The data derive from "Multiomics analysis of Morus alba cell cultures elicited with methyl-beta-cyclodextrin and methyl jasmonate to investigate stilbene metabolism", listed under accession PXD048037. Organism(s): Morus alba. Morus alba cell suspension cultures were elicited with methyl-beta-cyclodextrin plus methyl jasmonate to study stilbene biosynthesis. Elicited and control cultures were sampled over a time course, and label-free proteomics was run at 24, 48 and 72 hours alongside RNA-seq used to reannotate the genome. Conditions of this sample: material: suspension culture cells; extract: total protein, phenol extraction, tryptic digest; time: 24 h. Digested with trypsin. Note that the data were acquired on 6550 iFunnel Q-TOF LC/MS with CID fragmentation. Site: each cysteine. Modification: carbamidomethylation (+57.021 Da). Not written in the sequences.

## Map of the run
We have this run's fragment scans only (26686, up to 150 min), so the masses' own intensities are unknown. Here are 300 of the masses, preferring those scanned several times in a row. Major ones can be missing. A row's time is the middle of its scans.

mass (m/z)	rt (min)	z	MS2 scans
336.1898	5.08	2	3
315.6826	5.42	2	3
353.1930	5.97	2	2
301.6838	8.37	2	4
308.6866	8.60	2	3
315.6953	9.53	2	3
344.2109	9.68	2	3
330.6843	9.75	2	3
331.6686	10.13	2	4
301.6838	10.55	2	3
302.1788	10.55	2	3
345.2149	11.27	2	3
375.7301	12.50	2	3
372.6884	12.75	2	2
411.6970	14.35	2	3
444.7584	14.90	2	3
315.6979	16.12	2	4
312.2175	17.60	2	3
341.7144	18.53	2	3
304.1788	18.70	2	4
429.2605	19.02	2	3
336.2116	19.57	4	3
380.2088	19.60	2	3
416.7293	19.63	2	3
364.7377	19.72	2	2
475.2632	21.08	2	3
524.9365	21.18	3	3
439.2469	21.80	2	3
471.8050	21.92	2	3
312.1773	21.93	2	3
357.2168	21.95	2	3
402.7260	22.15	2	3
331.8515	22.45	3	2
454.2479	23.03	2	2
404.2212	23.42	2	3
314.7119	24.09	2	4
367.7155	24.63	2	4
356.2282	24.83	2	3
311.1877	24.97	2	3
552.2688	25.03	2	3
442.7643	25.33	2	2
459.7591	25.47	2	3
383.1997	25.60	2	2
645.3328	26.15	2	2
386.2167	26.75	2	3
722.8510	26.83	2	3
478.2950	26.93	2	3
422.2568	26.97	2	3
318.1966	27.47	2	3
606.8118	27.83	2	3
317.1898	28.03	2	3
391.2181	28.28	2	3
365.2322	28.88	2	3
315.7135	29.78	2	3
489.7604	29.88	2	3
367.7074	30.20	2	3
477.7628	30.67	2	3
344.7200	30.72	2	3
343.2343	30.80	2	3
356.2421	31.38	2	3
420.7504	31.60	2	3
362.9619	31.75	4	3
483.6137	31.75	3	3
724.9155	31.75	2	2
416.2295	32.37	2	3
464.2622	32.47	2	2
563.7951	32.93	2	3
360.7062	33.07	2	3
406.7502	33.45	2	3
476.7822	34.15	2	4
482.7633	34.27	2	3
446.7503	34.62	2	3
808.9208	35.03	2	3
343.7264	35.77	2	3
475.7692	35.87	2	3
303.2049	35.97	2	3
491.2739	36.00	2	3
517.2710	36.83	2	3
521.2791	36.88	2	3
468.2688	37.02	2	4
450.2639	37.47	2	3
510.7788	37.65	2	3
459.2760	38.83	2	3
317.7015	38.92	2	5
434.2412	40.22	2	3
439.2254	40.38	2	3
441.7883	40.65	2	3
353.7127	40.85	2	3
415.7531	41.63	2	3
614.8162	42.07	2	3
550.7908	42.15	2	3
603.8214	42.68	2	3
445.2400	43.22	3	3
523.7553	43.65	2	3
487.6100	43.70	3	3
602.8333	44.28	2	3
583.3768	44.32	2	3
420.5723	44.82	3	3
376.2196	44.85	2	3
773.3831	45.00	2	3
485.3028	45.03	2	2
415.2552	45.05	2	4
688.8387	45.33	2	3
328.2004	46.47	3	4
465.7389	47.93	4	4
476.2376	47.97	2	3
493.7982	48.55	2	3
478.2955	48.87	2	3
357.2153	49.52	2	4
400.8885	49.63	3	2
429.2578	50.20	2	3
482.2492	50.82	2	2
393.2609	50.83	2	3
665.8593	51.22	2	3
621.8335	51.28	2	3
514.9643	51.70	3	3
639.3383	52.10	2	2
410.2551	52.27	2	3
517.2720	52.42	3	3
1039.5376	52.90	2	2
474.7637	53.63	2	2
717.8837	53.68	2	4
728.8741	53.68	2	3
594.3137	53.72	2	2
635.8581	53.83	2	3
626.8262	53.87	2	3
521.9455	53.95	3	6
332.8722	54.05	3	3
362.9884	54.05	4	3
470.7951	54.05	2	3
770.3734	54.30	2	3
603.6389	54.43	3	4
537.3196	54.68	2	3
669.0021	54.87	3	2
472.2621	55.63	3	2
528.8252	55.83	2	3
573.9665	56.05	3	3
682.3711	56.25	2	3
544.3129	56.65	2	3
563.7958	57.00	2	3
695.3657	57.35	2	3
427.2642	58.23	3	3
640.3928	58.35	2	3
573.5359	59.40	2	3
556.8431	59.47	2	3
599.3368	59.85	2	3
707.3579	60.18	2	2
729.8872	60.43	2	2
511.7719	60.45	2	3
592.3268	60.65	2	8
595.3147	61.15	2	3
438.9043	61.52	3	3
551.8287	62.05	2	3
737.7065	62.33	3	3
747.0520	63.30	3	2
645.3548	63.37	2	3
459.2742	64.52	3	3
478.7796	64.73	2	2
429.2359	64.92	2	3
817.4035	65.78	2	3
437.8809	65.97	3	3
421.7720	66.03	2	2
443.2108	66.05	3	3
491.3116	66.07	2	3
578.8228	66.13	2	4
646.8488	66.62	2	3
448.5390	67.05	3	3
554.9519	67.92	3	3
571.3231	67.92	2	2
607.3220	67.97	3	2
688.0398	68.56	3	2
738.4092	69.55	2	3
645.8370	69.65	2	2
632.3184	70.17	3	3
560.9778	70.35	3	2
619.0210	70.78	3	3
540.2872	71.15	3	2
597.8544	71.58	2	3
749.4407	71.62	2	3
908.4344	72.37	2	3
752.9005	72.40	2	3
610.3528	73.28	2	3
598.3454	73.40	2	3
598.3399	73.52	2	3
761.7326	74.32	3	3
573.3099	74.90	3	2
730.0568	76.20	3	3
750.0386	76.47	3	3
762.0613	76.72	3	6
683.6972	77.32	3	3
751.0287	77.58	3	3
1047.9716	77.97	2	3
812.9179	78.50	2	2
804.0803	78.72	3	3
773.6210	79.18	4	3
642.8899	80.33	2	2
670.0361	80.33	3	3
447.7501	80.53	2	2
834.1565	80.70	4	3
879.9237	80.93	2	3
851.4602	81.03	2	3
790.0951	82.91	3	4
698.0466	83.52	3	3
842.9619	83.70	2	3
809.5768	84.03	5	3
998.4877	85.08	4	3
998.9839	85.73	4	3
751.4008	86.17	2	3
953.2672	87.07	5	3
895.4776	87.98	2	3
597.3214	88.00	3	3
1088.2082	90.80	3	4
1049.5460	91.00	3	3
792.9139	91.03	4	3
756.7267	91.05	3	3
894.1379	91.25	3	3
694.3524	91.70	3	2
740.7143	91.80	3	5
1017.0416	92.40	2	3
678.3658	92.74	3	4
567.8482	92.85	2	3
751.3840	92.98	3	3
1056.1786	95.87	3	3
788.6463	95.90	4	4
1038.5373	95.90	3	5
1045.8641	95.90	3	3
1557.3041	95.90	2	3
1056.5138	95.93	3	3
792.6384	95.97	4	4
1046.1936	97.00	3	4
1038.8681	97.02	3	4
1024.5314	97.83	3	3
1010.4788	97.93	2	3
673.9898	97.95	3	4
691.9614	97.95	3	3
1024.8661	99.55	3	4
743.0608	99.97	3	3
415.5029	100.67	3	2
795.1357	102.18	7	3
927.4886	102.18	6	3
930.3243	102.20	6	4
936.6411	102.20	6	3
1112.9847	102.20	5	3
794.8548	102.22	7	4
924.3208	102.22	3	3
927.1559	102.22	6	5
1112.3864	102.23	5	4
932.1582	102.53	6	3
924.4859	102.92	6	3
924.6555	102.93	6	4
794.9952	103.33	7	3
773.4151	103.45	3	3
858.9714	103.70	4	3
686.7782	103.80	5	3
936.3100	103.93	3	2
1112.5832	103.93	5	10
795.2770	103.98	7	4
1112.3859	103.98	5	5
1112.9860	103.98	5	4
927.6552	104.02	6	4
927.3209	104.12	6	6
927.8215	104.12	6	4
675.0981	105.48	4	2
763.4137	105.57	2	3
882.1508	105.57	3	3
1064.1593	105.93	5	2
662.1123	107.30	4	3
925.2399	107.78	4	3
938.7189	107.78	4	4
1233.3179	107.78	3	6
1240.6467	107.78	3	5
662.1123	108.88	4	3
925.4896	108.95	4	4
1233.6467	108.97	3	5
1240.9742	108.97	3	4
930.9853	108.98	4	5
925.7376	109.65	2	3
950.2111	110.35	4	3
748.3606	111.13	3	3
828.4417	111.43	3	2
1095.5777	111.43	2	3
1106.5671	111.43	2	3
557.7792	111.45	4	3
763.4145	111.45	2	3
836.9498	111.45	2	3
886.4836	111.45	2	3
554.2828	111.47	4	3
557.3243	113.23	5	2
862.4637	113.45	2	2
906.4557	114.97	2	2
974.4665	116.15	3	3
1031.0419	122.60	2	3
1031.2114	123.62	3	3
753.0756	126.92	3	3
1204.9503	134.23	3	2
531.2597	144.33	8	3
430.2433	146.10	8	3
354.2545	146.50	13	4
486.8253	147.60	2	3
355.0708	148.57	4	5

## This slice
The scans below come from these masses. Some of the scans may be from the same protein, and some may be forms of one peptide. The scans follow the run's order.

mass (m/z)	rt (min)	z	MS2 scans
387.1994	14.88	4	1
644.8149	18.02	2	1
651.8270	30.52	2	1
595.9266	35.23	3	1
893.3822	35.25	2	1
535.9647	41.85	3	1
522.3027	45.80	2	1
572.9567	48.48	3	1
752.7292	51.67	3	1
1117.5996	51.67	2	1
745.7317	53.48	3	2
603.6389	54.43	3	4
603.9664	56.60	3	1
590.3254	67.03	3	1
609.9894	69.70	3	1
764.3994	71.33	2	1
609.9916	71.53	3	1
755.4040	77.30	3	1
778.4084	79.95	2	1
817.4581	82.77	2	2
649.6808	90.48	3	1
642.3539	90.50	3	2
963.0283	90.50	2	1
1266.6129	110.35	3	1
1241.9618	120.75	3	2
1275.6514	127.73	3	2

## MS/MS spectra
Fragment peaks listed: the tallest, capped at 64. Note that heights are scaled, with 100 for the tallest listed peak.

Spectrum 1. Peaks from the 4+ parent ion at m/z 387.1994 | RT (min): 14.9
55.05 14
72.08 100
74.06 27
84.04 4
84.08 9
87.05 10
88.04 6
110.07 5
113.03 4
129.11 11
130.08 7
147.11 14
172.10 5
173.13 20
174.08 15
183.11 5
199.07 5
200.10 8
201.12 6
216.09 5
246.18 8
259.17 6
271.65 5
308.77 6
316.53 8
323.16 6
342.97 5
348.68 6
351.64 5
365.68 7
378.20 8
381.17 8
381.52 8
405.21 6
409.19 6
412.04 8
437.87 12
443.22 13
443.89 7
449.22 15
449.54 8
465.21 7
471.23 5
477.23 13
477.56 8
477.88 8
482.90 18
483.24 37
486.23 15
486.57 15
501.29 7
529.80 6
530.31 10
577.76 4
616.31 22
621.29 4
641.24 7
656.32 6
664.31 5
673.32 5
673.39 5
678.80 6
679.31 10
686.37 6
Candidates:
  VTNSEHMTELKEK 0.65
  other 0.35
Annotation: y1 = 147.11 | y1++ = 74.06 | y4++ = 259.17 | y10++ = 616.31 | y11++ = 673.32 | y11+++ = 449.22 | y12+++ = 482.90 | b2 = 201.12 | y11-H2O++ = 664.31 | b2-H2O = 183.11 | a2 = 173.13 | Imm-V = 72.08 | Imm-E-H2O = 84.04 | Imm-K-NH3 = 84.08 | Imm-H = 110.07

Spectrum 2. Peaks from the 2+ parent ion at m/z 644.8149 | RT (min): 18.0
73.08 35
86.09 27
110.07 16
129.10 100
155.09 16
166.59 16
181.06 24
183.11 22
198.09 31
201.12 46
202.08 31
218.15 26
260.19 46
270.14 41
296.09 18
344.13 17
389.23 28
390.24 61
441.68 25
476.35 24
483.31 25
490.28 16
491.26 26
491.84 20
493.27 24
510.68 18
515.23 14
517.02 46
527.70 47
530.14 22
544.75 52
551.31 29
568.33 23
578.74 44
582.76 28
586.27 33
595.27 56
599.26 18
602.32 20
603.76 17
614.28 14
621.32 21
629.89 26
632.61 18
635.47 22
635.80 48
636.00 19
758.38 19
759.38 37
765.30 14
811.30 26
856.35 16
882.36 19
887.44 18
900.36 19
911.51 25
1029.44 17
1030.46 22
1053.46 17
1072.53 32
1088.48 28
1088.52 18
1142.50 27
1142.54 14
Candidates:
  VTNSEHMTELK 0.98
Annotation: y2 = 260.19 | y3 = 389.23 | y4 = 490.28 | y5 = 621.32 | y6 = 758.38 | y7 = 887.44 | y9 = 1088.52 | y9++ = 544.75 | y10++ = 595.27 | b2 = 201.12 | b9 = 1029.44 | b10 = 1142.50 | y1-H2O = 129.10 | y10-H2O++ = 586.27 | b8-H2O = 882.36 | b8-H2O++ = 441.68 | precursor-H2O++ = 635.80 | Imm-L/I = 86.09 | Imm-H = 110.07

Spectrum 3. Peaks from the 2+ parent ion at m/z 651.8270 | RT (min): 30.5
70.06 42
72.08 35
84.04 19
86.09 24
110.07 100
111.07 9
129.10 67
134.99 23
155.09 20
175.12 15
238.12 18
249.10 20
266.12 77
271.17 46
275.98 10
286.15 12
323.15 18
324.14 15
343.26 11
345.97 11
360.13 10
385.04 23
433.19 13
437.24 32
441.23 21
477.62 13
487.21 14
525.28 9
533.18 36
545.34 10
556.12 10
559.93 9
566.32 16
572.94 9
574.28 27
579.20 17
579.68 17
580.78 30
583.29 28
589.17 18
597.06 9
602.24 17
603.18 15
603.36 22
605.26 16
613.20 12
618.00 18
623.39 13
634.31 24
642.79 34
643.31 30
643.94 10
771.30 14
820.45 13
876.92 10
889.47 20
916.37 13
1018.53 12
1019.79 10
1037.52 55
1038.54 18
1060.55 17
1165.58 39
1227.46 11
Candidates:
  HQGCFAGGTVLR 0.99
Annotation: y1 = 175.12 | y5 = 545.34 | y10 = 1037.52 | y11 = 1165.58 | y11++ = 583.29 | b2 = 266.12 | b3 = 323.15 | b9 = 916.37 | y2-NH3 = 271.17 | y11-H2O++ = 574.28 | b2-NH3 = 249.10 | precursor-NH3++ = 643.31 | Imm-V = 72.08 | Imm-Q-NH3 = 84.04 | Imm-L/I = 86.09 | Imm-H = 110.07

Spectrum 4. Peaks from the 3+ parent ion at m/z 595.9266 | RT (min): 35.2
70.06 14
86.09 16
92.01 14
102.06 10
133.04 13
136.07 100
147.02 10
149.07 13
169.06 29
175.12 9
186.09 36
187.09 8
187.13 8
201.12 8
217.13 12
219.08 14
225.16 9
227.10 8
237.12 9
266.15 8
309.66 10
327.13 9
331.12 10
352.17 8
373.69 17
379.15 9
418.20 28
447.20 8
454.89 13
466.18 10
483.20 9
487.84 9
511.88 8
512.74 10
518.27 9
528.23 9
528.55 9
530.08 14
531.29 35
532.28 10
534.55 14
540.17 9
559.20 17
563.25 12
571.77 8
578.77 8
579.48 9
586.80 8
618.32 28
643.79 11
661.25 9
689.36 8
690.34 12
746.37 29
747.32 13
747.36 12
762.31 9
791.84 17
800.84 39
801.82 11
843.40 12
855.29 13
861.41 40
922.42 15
Candidates:
  ANPSMCTYDGASINER 0.99
Annotation: y1 = 175.12 | y3 = 418.20 | y4 = 531.29 | y4++ = 266.15 | y5 = 618.32 | y5++ = 309.66 | y6 = 689.36 | y7 = 746.37 | y7++ = 373.69 | y8 = 861.41 | y9++ = 512.74 | y10++ = 563.25 | y14++ = 800.84 | b2 = 186.09 | b6 = 661.25 | y8-H2O = 843.40 | y14-H2O++ = 791.84 | b2-NH3 = 169.06 | b4-H2O = 352.17 | b5-H2O = 483.20 | SI internal = 201.12 | SM internal = 219.08 | Imm-P = 70.06 | Imm-L/I = 86.09 | Imm-E = 102.06 | Imm-Y = 136.07

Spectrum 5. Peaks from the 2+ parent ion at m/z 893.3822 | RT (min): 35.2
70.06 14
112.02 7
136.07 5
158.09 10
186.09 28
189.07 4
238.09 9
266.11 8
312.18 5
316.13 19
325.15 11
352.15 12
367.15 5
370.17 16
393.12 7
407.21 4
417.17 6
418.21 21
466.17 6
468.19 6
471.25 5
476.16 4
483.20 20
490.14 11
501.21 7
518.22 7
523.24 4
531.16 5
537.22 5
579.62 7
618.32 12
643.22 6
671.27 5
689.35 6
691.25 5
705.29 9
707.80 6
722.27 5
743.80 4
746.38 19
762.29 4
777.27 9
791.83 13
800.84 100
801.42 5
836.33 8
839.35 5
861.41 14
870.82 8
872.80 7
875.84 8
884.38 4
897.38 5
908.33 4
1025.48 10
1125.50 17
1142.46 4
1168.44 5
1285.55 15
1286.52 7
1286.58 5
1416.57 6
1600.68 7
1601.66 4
The same neutral mass as scan 4, in a different charge state and at about the same time. Recurring here: scan 4's b2, y3, y5, y6, y7, y8 and y14++.
Candidates:
  ANPSMCTYDGASINER 0.99
Annotation: y3 = 418.21 | y5 = 618.32 | y6 = 689.35 | y7 = 746.38 | y8 = 861.41 | y10 = 1125.50 | y11 = 1285.55 | y12 = 1416.57 | y14 = 1600.68 | y14++ = 800.84 | b2 = 186.09 | b4 = 370.17 | b5 = 501.21 | b7 = 762.29 | b11 = 1168.44 | y13-NH3++ = 743.80 | y14-H2O++ = 791.83 | b5-H2O = 483.20 | b8-NH3 = 908.33 | a2 = 158.09 | precursor-H2O++ = 884.38 | Imm-P = 70.06 | Imm-Y = 136.07

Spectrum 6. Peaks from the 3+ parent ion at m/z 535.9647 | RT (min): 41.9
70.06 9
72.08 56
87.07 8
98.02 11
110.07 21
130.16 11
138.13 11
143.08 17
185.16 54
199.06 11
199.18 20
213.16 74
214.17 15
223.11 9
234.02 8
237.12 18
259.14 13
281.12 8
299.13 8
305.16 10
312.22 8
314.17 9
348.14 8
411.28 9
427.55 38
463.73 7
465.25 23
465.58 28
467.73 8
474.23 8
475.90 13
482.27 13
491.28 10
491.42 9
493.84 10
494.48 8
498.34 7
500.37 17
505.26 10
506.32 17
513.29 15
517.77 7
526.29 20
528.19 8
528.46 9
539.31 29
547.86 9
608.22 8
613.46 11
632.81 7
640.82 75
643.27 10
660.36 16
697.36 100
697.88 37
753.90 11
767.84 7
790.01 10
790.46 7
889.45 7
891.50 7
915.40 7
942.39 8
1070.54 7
Candidates:
  VILPNSENTVGGHLR 0.70
  other 0.30
Annotation: y4 = 482.27 | y5 = 539.31 | y12++ = 640.82 | y12+++ = 427.55 | y13++ = 697.36 | y14++ = 753.90 | b2 = 213.16 | y4-NH3 = 465.25 | a2 = 185.16 | PNS-H2O internal = 281.12 | PNS internal = 299.13 | PNSENT internal = 643.27 | Imm-P = 70.06 | Imm-V = 72.08 | Imm-H = 110.07

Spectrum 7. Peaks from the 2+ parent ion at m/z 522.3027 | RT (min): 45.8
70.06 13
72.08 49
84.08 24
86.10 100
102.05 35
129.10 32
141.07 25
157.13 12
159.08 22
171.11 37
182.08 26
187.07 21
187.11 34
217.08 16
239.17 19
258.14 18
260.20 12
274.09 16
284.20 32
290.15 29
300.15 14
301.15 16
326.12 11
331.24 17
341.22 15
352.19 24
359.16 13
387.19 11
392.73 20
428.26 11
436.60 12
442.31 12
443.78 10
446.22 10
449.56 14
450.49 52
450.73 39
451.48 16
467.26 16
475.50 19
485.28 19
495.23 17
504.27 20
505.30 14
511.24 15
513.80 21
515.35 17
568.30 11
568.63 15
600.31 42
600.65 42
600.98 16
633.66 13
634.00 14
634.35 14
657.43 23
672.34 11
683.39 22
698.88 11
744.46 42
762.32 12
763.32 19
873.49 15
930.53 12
Candidates:
  LGESAAIAAIK 0.60
  LGESAAIAALK 0.30
Annotation (first sequence): y2 = 260.20 | y3 = 331.24 | y5 = 515.35 | y7 = 657.43 | y8 = 744.46 | y9 = 873.49 | y10 = 930.53 | b2 = 171.11 | b3 = 300.15 | b4 = 387.19 | y1-H2O = 129.10 | y9-H2O++ = 428.26 | precursor-NH3++ = 513.80 | ESAA internal = 359.16 | Imm-K-NH3 = 84.08 | Imm-L/I = 86.10 | Imm-E = 102.05

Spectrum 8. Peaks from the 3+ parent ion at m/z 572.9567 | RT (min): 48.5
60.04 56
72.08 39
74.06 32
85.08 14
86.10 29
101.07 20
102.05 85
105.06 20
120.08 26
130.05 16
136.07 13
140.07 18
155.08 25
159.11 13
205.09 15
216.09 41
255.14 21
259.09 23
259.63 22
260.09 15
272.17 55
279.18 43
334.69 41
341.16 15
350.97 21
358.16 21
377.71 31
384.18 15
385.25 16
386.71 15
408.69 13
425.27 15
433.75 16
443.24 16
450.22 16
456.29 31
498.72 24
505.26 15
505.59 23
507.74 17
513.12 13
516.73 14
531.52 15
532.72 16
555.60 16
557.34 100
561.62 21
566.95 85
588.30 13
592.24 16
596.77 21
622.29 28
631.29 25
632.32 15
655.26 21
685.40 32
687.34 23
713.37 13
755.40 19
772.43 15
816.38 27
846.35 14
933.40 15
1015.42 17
Candidates:
  APTNGFVEESQTAIPR 0.99
Annotation: y2 = 272.17 | y3 = 385.25 | y4 = 456.29 | y5 = 557.34 | y5++ = 279.18 | y6 = 685.40 | y7 = 772.43 | b4 = 384.18 | b7 = 687.34 | b8 = 816.38 | y2-NH3 = 255.14 | y6-NH3++ = 334.69 | y7-NH3 = 755.40 | y7-H2O++ = 377.71 | b10-NH3 = 1015.42 | precursor-H2O+++ = 566.95 | TN internal = 216.09 | VEE internal = 358.16 | Imm-S = 60.04 | Imm-V = 72.08 | Imm-T = 74.06 | Imm-L/I = 86.10 | Imm-E = 102.05 | Imm-F = 120.08

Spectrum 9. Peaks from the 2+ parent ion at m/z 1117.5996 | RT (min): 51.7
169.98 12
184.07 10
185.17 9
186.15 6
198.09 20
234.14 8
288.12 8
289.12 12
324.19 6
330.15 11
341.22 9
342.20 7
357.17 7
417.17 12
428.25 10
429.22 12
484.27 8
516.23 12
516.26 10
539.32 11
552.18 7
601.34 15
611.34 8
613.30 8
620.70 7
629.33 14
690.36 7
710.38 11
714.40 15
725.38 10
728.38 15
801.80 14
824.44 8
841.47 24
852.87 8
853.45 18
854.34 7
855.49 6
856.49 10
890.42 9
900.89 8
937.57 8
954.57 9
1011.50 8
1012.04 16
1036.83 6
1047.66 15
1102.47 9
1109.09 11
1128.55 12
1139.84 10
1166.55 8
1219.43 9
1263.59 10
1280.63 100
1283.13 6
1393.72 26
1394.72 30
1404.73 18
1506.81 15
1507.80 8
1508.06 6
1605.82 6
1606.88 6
Candidates:
  LVSNSQVILPNSENTVGGHLR 0.90
Annotation: y8 = 853.45 | y12 = 1280.63 | y13 = 1393.72 | y14 = 1506.81 | b6 = 629.33 | b7 = 728.38 | b8 = 841.47 | b9 = 954.57 | y11-NH3 = 1166.55 | y12-NH3 = 1263.59 | b7-H2O = 710.38 | b8-NH3 = 824.44 | a2 = 185.17 | precursor-NH3++ = 1109.09 | SNS internal = 289.12 | QVI internal = 341.22 | SNSQ internal = 417.17 | SQVI internal = 428.25 | y13 M+1 = 1394.72

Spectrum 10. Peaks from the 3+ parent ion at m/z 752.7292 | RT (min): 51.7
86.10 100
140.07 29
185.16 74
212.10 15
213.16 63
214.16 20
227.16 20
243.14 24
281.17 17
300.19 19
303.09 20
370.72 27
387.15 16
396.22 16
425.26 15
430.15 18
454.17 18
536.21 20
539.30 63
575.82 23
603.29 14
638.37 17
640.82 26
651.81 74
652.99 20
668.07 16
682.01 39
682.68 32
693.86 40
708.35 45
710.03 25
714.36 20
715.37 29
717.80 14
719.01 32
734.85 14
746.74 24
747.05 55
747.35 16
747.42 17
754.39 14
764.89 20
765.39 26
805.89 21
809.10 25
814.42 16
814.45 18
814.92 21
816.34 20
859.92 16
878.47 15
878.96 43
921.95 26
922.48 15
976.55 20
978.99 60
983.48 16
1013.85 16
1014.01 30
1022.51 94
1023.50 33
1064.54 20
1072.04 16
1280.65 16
Candidates:
  LVSNSQVILPNSENTVGGHLR and a sodium ion in place of a proton (+21.982 Da), position not fixed by the fragments 0.90
Annotation: y3 = 425.26 | y5 = 539.30 | y6 = 638.37 | y11++ = 603.29 | y12++ = 651.81 | y13++ = 708.35 | y14++ = 764.89 | y15++ = 814.42 | y16++ = 878.47 | y18++ = 978.99 | y19++ = 1022.51 | y19+++ = 682.01 | y20++ = 1072.04 | b2 = 213.16 | y19-NH3++ = 1014.01 | b4-H2O = 396.22 | a2 = 185.16 | precursor-H2O+++ = 746.74 | precursor-NH3+++ = 747.05 | PN internal = 212.10 | Imm-L/I = 86.10 | y14++ M+1 = 765.39 | y15++ M+1 = 814.92

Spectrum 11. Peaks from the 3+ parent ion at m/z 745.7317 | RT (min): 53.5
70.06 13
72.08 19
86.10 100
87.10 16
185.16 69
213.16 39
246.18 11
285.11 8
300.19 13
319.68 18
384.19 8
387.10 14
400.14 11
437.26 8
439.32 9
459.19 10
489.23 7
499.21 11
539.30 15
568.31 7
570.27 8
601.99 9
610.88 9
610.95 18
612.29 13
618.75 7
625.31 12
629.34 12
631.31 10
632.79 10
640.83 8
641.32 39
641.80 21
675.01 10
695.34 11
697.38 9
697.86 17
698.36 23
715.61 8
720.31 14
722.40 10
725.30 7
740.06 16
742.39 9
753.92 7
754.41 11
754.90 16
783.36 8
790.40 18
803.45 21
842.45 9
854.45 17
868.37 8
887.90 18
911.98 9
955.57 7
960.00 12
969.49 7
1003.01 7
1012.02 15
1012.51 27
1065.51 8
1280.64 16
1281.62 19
Compared with scan 9, this peptide measures about 0.99 Da heavier. The peaks in common include that scan's b6. Moved by the same mass: that scan's y8 to 854.45, y12 to 1281.62.
Candidates:
  LVSNSQVILPNSEN(deam)TVGGHLR 0.85
  other 0.15
Annotation: y5 = 539.30 | y8 = 854.45 | y12 = 1281.62 | y12++ = 641.32 | y13++ = 697.86 | y14++ = 754.41 | y19++ = 1012.02 | y19+++ = 675.01 | b2 = 213.16 | b3 = 300.19 | b6 = 629.34 | y7-NH3 = 722.40 | y12-NH3++ = 632.79 | y19-H2O++ = 1003.01 | b6-NH3 = 612.29 | a2 = 185.16 | precursor-NH3+++ = 740.06 | Imm-P = 70.06 | Imm-V = 72.08 | Imm-L/I = 86.10 | y13++ M+1 = 698.36 | y19++ M+1 = 1012.51

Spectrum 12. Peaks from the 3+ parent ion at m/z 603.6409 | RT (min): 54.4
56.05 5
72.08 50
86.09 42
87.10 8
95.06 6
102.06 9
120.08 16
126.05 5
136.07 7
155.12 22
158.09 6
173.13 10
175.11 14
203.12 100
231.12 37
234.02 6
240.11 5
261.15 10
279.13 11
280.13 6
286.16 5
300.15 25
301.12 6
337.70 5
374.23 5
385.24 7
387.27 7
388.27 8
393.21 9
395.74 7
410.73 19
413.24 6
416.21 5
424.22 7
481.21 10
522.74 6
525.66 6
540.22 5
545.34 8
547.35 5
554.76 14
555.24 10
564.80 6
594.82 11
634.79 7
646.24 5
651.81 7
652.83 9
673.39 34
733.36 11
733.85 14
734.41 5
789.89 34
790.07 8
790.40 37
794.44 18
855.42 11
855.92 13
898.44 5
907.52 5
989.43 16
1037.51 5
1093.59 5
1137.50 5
Relative to scan 3, the neutral mass is about 506.26 Da heavier. The peaks in common include that scan's y1, y5 and y10.
Candidates:
  VMLYHQGCFAGGTVLR 0.99
Annotation: y1 = 175.11 | y3 = 387.27 | y5 = 545.34 | y7 = 673.39 | y8++ = 410.73 | y10 = 1037.51 | y12++ = 651.81 | y13++ = 733.36 | y14++ = 789.89 | y15++ = 855.42 | b2 = 231.12 | b8 = 989.43 | a2 = 203.12 | Imm-V = 72.08 | Imm-L/I = 86.09 | Imm-F = 120.08 | Imm-Y = 136.07 | Imm-L/I M+1 = 87.10 | y13++ M+1 = 733.85 | y14++ M+1 = 790.40 | y15++ M+1 = 855.92

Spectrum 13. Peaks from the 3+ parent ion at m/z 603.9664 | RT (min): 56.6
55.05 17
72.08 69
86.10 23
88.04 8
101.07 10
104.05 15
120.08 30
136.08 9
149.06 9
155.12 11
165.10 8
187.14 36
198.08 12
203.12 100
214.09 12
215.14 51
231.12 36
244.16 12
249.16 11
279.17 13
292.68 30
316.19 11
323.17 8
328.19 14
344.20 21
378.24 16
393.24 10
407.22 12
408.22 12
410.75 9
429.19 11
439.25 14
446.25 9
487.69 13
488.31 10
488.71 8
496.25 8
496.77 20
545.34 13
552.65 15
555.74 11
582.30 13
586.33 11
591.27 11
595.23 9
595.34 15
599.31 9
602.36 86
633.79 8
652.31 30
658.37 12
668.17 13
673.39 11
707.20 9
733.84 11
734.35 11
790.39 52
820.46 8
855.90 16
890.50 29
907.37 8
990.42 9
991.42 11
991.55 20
Compared with scan 12, this peptide measures about 0.98 Da heavier. Shared peaks include that scan's b2, y5 and y7. Moved by the same mass, divided by the ion's charge: scan 12's b8 to 990.42, y12++ to 652.31, y13++ to 733.84, y14++ to 790.39, y15++ to 855.90.
Candidates:
  VMLYHQ(deam)GCFAGGTVLR 0.95
Annotation: y4 = 488.31 | y5 = 545.34 | y6 = 602.36 | y7 = 673.39 | y8 = 820.46 | y12++ = 652.31 | y13++ = 733.84 | y14++ = 790.39 | y15++ = 855.90 | b2 = 231.12 | b3 = 344.20 | b8 = 990.42 | y6-H2O++ = 292.68 | y7-H2O++ = 328.19 | a2 = 203.12 | Imm-V = 72.08 | Imm-L/I = 86.10 | Imm-M = 104.05 | Imm-F = 120.08 | y13++ M+1 = 734.35 | b8 M+1 = 991.42

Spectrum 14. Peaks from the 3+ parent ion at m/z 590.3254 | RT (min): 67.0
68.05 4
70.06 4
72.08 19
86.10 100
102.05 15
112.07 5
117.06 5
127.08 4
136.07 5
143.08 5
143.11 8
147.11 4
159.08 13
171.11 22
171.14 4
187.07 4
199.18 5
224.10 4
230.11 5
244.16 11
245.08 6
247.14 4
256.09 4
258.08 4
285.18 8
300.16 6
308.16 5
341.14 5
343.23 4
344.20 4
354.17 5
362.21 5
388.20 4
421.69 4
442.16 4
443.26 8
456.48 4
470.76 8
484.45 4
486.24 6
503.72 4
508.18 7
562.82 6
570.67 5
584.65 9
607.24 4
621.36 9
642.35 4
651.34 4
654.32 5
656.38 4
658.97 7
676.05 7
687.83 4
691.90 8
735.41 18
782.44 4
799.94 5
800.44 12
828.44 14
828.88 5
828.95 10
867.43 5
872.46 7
Candidates:
  LGESAAIAAIKEWGQPK 0.65
  LGESAAIAALKEWGQPK 0.35
Annotation (first sequence): y1 = 147.11 | y2 = 244.16 | y5++ = 308.16 | y7 = 872.46 | y12++ = 656.38 | y13++ = 691.90 | y14++ = 735.41 | y15++ = 799.94 | y16++ = 828.44 | b2 = 171.11 | b3 = 300.16 | b7 = 642.35 | precursor-NH3+++ = 584.65 | Imm-P = 70.06 | Imm-L/I = 86.10 | Imm-E = 102.05

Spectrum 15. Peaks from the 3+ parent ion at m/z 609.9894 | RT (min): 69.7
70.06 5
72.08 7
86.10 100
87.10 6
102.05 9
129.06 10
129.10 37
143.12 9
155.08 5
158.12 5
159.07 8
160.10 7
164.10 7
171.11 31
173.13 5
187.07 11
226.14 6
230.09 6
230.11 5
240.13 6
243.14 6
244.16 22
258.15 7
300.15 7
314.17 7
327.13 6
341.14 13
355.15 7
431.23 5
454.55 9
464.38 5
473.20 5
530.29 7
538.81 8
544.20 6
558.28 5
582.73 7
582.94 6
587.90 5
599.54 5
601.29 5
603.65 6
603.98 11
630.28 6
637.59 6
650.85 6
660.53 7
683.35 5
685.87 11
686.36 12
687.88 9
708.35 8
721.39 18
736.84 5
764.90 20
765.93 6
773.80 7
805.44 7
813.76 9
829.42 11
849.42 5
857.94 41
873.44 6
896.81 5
Candidates:
  LGESAAIEALKEWGQ(deam)PK 0.40
  LGESAAIEAIKEWGQ(deam)PK 0.40
  other 0.20
Annotation (first sequence): y2 = 244.16 | y7 = 873.44 | y12++ = 685.87 | y13++ = 721.39 | y14++ = 764.90 | y15++ = 829.42 | y16++ = 857.94 | b2 = 171.11 | b3 = 300.15 | y1-H2O = 129.10 | y16-NH3++ = 849.42 | a2 = 143.12 | precursor-H2O+++ = 603.98 | SA internal = 159.07 | GE internal = 187.07 | SAA internal = 230.11 | Imm-L/I = 86.10

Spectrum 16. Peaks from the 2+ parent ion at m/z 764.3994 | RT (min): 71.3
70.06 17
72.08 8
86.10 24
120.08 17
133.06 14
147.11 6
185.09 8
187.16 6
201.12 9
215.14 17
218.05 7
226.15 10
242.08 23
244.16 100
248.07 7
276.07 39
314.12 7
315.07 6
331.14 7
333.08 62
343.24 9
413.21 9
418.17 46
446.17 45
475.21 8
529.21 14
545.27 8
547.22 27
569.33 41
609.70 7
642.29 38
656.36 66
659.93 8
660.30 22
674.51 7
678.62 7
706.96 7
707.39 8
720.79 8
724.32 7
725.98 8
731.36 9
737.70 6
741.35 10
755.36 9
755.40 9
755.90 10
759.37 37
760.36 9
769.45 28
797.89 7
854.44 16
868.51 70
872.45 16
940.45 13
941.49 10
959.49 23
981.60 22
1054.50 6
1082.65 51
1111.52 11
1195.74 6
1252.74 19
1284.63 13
Candidates:
  DCGLTIVLSPEVPK 0.90
Annotation: y2 = 244.16 | y3 = 343.24 | y5 = 569.33 | y6 = 656.36 | y7 = 769.45 | y8 = 868.51 | y9 = 981.60 | y10 = 1082.65 | y11 = 1195.74 | y12 = 1252.74 | b2 = 276.07 | b3 = 333.08 | b4 = 446.17 | b5 = 547.22 | b6 = 660.30 | b7 = 759.37 | b8 = 872.45 | b9 = 959.49 | b12 = 1284.63 | b3-H2O = 315.07 | b5-H2O = 529.21 | b6-H2O = 642.29 | b7-H2O = 741.35 | b8-H2O = 854.44 | a2 = 248.07 | a4 = 418.17 | precursor-H2O++ = 755.40 | precursor-NH3++ = 755.90 | Imm-P = 70.06 | Imm-V = 72.08 | Imm-L/I = 86.10

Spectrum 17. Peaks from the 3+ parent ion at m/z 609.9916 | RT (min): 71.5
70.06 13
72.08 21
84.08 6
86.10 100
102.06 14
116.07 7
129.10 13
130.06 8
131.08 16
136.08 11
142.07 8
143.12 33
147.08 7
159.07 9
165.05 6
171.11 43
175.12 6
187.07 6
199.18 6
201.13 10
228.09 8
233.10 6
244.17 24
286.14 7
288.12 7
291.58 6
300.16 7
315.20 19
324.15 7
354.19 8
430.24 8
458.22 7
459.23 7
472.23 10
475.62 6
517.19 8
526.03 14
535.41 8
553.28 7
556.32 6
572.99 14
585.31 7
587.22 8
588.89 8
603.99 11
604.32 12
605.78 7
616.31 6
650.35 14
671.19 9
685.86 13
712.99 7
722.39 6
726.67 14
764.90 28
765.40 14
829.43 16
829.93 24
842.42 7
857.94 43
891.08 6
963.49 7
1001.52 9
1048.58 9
Candidates:
  LGESAAIEALKEWGQ(deam)PK 0.50
  LGESAAIEAIKEWGQ(deam)PK 0.50
Annotation (first sequence): y2 = 244.17 | y4 = 430.24 | y5 = 616.31 | y11++ = 650.35 | y12++ = 685.86 | y14++ = 764.90 | y15++ = 829.43 | y15+++ = 553.28 | y16++ = 857.94 | b2 = 171.11 | b3 = 300.16 | b5 = 458.22 | b9 = 842.42 | y1-H2O = 129.10 | y10-NH3++ = 585.31 | a2 = 143.12 | precursor-H2O+++ = 603.99 | precursor-NH3+++ = 604.32 | Imm-P = 70.06 | Imm-K-NH3 = 84.08 | Imm-L/I = 86.10 | Imm-E = 102.06 | y15++ M+1 = 829.93

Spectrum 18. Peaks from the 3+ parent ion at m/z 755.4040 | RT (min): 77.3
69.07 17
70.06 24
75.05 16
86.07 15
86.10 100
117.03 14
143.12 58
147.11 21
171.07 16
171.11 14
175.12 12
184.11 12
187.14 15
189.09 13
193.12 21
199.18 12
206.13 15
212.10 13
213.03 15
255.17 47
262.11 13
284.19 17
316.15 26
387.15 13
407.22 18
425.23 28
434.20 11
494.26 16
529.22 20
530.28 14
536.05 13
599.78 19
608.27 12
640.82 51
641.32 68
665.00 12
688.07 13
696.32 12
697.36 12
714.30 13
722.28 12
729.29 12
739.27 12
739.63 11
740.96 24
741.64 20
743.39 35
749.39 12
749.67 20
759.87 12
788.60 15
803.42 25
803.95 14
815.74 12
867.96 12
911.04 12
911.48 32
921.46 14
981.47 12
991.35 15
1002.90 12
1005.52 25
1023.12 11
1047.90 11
Candidates:
  (fo)-LISTSEVILPNSENTVGGHLR 0.35
  other 0.65
Annotation: y1 = 175.12 | y12++ = 640.82 | y13++ = 697.36 | y16++ = 867.96 | y17++ = 911.48 | y19++ = 1005.52 | b2 = 255.17 | b5 = 530.28 | b4-H2O = 425.23 | b6-H2O = 641.32 | precursor-H2O+++ = 749.39 | Imm-P = 70.06 | Imm-L/I = 86.10

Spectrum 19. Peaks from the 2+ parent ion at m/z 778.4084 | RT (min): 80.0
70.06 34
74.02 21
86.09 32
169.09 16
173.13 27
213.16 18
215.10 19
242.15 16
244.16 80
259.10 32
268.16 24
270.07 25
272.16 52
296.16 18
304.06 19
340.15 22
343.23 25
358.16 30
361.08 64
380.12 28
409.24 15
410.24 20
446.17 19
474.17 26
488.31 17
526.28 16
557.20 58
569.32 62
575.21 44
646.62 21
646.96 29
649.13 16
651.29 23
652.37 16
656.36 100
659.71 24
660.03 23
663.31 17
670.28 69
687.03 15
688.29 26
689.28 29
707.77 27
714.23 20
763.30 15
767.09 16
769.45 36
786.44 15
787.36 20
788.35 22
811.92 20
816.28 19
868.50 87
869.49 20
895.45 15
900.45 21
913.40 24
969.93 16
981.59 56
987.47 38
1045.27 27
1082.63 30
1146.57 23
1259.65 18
Compared with scan 16, this peptide measures about 28.02 Da heavier. Recurring here: scan 16's y2, y3, y5, y6, y7, y8, y9 and y10. Shifted by that mass: that scan's b8 to 900.45.
Candidates:
  (fo)-DCGLTIVLSPEVPK 0.90
Annotation: y2 = 244.16 | y3 = 343.23 | y5 = 569.32 | y6 = 656.36 | y7 = 769.45 | y8 = 868.50 | y9 = 981.59 | y10 = 1082.63 | b2 = 304.06 | b3 = 361.08 | b4 = 474.17 | b5 = 575.21 | b6 = 688.29 | b7 = 787.36 | b8 = 900.45 | b9 = 987.47 | b5-H2O = 557.20 | b6-H2O = 670.28 | a4 = 446.17 | GLT internal = 272.16 | Imm-P = 70.06 | Imm-L/I = 86.09

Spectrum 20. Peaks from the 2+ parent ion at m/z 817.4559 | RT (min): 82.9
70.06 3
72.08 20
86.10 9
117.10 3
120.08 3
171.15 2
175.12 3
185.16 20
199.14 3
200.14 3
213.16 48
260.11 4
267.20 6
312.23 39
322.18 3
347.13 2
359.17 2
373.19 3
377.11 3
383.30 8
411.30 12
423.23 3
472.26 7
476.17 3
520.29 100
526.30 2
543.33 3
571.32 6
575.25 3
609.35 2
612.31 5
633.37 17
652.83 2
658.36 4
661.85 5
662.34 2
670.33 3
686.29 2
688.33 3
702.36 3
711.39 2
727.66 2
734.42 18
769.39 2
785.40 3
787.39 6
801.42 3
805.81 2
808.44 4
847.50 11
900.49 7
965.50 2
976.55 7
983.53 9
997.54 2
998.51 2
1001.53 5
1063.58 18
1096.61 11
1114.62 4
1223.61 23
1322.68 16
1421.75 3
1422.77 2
Candidates:
  VLVVCSELTIPTFR 0.99
Annotation: y1 = 175.12 | y2 = 322.18 | y3 = 423.23 | y4 = 520.29 | y5 = 633.37 | y6 = 734.42 | y7 = 847.50 | y8 = 976.55 | y9 = 1063.58 | y10 = 1223.61 | y10++ = 612.31 | y11 = 1322.68 | y11++ = 661.85 | y12 = 1421.75 | b2 = 213.16 | b3 = 312.23 | b4 = 411.30 | b5 = 571.32 | b6 = 658.36 | b7 = 787.39 | b8 = 900.49 | b9 = 1001.53 | b10 = 1114.62 | y11-H2O++ = 652.83 | y12-H2O++ = 702.36 | b7-H2O = 769.39 | b9-H2O = 983.53 | b10-H2O = 1096.61 | a2 = 185.16 | a4 = 383.30 | precursor-H2O++ = 808.44 | VC internal = 260.11 | CSE internal = 377.11 | LVVC internal = 472.26 | Imm-P = 70.06 | Imm-V = 72.08 | Imm-L/I = 86.10 | Imm-F = 120.08

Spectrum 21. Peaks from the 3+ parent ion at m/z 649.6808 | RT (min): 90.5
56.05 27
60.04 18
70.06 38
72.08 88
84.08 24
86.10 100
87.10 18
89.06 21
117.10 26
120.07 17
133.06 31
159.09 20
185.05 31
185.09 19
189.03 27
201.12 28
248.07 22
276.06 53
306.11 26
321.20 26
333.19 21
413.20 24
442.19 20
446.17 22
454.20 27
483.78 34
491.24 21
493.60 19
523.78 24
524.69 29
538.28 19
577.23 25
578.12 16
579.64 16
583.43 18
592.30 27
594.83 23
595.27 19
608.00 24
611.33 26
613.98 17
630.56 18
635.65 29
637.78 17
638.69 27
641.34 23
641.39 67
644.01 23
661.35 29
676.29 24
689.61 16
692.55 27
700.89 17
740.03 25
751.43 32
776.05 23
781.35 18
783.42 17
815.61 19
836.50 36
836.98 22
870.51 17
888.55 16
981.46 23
Candidates: no reliable match

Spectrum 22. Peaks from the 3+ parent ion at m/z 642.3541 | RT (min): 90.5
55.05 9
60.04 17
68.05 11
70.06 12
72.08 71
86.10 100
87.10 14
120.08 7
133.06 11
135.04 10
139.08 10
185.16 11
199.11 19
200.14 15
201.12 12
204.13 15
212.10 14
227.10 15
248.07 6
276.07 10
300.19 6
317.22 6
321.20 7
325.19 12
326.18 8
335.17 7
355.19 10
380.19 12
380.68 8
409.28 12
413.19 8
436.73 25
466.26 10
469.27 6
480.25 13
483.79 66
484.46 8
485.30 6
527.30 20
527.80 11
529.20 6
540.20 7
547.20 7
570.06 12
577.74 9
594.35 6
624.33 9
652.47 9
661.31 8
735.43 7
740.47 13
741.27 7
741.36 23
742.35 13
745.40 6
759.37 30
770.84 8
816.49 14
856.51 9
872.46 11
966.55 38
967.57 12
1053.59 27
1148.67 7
Candidates:
  DCGLTIVLSPEVPNLIGK 0.90
Annotation: y3 = 317.22 | y6++ = 321.20 | y7 = 740.47 | y9 = 966.55 | y9++ = 483.79 | y10 = 1053.59 | y10++ = 527.30 | b2 = 276.07 | b7 = 759.37 | b8 = 872.46 | y3-NH3 = 300.19 | y11-H2O = 1148.67 | y16-H2O++ = 816.49 | b5-H2O = 529.20 | b7-H2O = 741.36 | a2 = 248.07 | PE-CO internal = 199.11 | PE internal = 227.10 | PNL internal = 325.19 | Imm-S = 60.04 | Imm-P = 70.06 | Imm-V = 72.08 | Imm-L/I = 86.10

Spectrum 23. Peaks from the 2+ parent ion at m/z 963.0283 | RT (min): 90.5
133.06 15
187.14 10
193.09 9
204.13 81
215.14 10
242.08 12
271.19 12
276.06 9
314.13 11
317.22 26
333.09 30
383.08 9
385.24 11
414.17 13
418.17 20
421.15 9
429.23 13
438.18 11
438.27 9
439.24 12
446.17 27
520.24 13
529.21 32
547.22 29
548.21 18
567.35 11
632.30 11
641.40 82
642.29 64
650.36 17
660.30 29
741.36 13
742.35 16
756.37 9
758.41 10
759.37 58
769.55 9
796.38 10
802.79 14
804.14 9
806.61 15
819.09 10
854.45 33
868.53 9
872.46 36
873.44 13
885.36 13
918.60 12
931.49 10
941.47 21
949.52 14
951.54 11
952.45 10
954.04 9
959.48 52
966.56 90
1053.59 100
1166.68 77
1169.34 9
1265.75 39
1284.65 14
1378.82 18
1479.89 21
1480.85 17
Same neutral mass as scan 22, at another charge and at about the same time. Shared peaks include that scan's b2, b7, b8, y3, y9 and y10.
Candidates:
  DCGLTIVLSPEVPNLIGK 0.99
Annotation: y2 = 204.13 | y3 = 317.22 | y6 = 641.40 | y9 = 966.56 | y10 = 1053.59 | y11 = 1166.68 | y12 = 1265.75 | y13 = 1378.82 | y14 = 1479.89 | b2 = 276.06 | b3 = 333.09 | b4 = 446.17 | b5 = 547.22 | b6 = 660.30 | b7 = 759.37 | b8 = 872.46 | b9 = 959.48 | b12 = 1284.65 | y9-NH3 = 949.52 | b5-H2O = 529.21 | b6-H2O = 642.29 | b7-H2O = 741.36 | b8-H2O = 854.45 | b9-H2O = 941.47 | a4 = 418.17 | a6 = 632.30 | a9 = 931.49 | LT-CO internal = 187.14 | LT internal = 215.14 | SPE internal = 314.13 | PNLI internal = 438.27

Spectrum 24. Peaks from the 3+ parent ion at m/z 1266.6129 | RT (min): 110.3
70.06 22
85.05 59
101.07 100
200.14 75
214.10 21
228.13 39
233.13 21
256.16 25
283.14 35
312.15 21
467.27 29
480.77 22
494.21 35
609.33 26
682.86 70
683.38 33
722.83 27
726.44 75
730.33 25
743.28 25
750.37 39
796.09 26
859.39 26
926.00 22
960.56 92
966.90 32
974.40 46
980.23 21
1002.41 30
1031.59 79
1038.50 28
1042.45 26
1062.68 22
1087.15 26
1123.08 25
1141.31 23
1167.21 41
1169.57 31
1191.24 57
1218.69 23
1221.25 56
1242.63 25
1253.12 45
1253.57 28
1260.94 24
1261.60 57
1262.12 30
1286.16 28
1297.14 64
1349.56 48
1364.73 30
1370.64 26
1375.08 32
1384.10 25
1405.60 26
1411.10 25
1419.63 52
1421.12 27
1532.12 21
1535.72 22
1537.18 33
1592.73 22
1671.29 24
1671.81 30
Candidates:
  NIQTCLEEAFSPYGISDWNSVFWAPHPGGAAIIK + a sodium ion in place of a proton (+21.982 Da) (site open) 0.40
  other 0.60
Annotation: y8 = 726.44 | y10 = 960.56 | y10++ = 480.77 | y11 = 1031.59 | y12++ = 609.33 | y13 = 1364.73 | y13++ = 682.86 | y17++ = 926.00 | y21++ = 1123.08 | y23++ = 1253.12 | y30++ = 1671.29 | b2 = 228.13 | b6 = 730.33 | b7 = 859.39 | b9-NH3 = 1042.45 | b14-H2O = 1592.73 | a2 = 200.14 | precursor-NH3+++ = 1260.94 | AAI internal = 256.16 | PGGA internal = 283.14 | Imm-P = 70.06 | Imm-Q = 101.07

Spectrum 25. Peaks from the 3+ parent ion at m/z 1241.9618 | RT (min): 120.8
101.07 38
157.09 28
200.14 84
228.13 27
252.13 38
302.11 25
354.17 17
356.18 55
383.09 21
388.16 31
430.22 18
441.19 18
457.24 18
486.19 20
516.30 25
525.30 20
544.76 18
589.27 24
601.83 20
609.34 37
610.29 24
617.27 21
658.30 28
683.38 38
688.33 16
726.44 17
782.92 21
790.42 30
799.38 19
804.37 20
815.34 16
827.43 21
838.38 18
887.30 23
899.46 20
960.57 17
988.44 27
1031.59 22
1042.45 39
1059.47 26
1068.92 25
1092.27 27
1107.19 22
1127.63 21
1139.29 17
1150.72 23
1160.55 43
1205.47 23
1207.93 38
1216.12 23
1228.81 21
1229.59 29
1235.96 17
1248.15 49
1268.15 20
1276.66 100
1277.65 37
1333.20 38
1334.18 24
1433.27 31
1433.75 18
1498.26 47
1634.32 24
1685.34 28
Candidates:
  NIQTCLEEALGPFGISDWNS(fo)VFWAPHPGGAAIIK 0.20
  NIQTCLEEALGPFGIS(fo)DWNSVFWAPHPGGAAIIK 0.15
  other 0.65
Annotation (first sequence): y8 = 726.44 | y10 = 960.57 | y11 = 1031.59 | y11++ = 516.30 | y12++ = 609.34 | y23++ = 1248.15 | y24++ = 1276.66 | y25++ = 1333.20 | y30++ = 1634.32 | b2 = 228.13 | b4 = 457.24 | b5 = 617.27 | b8 = 988.44 | b9 = 1059.47 | b11 = 1229.59 | b9-NH3 = 1042.45 | a2 = 200.14 | precursor-H2O+++ = 1235.96 | Imm-Q = 101.07

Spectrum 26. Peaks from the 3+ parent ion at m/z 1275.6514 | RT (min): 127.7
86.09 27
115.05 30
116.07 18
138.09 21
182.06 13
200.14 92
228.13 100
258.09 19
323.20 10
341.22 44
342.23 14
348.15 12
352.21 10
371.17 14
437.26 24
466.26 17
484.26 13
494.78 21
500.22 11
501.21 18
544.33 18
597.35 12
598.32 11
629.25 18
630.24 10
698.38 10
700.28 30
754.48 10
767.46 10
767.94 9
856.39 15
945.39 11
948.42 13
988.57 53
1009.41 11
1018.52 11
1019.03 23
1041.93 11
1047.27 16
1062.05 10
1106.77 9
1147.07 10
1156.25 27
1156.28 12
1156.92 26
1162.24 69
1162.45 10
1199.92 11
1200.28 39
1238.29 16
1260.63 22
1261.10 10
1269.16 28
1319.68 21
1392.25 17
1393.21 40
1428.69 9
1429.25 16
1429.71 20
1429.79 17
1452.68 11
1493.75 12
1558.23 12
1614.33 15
Candidates:
  NILPCLEEAFTPFGISDWNSLFWVPHPGGAAILR 0.90
Annotation: y10 = 988.57 | y11++ = 544.33 | y18++ = 1018.52 | y19++ = 1062.05 | y23++ = 1269.16 | y24++ = 1319.68 | y25++ = 1393.21 | y29++ = 1614.33 | y31+++ = 1162.24 | b2 = 228.13 | b3 = 341.22 | y23-NH3++ = 1260.63 | b3-H2O = 323.20 | a2 = 200.14 | LPC internal = 371.17 | ILPC internal = 484.26 | PCLE internal = 500.22 | Imm-L/I = 86.09 | y18++ M+1 = 1019.03

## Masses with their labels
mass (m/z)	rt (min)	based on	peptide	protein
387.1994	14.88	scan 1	VTNSEHMTELKEK (uncertain)	CHS3, if the peptide is right
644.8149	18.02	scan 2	VTNSEHMTELK	CHS3
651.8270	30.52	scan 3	HQGCFAGGTVLR	CHS3
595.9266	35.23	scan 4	ANPSMCTYDGASINER	CHS3
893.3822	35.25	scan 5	ANPSMCTYDGASINER	CHS3
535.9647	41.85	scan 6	VILPNSENTVGGHLR (uncertain)	CHS3, if the peptide is right
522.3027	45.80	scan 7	LGESAAIAAIK (I or L uncertain)	a variant or close relative of CHS3
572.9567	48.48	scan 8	APTNGFVEESQTAIPR	CHS3
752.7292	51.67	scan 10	LVSNSQVILPNSENTVGGHLR with a sodium ion in place of a proton (+21.982 Da); the site is not settled	CHS3
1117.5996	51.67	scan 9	LVSNSQVILPNSENTVGGHLR	CHS3
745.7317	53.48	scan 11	LVSNSQVILPNSEN(deam)TVGGHLR	CHS3
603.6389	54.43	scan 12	VMLYHQGCFAGGTVLR	CHS3
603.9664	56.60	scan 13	VMLYHQ(deam)GCFAGGTVLR	CHS3
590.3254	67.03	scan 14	LGESAAIAAIKEWGQPK (I or L uncertain)	a variant or close relative of CHS3
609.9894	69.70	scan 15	LGESAAIEALKEWGQ(deam)PK (I or L uncertain)	CHS3
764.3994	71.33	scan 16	DCGLTIVLSPEVPK	a variant or close relative of CHS3
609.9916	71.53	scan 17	LGESAAIEALKEWGQ(deam)PK (I or L uncertain)	CHS3
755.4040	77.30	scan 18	(fo)-LISTSEVILPNSENTVGGHLR (only a guess)	a variant or close relative of CHS3, if the peptide is right
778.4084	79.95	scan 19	(fo)-DCGLTIVLSPEVPK	a variant or close relative of CHS3
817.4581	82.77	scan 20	VLVVCSELTIPTFR	CHS3
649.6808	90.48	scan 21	unassigned	-
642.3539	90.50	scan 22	DCGLTIVLSPEVPNLIGK	CHS3
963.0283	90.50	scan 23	DCGLTIVLSPEVPNLIGK	CHS3
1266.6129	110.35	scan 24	NIQTCLEEAFSPYGISDWNSVFWAPHPGGAAIIK with a sodium ion in place of a proton (+21.982 Da); the site is not settled (only a guess)	a variant or close relative of CHS3, if the peptide is right
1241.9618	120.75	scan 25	NIQTCLEEALGPFGISDWNS(fo)VFWAPHPGGAAIIK (only a guess)	a variant or close relative of CHS3, if the peptide is right
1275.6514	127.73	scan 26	NILPCLEEAFTPFGISDWNSLFWVPHPGGAAILR	CHS3

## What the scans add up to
- Scans 2, 3, 4, 5, 7, 8, 9, 10, 11, 12, 13, 14, 15, 16, 17, 19, 20, 22, 23 and 26: 13 peptides of Chalcone synthase 3 (CHS3, A0A0M3STX2, Morus alba) or of its close relatives. Scans 1, 6, 18, 24 and 25 may belong here too.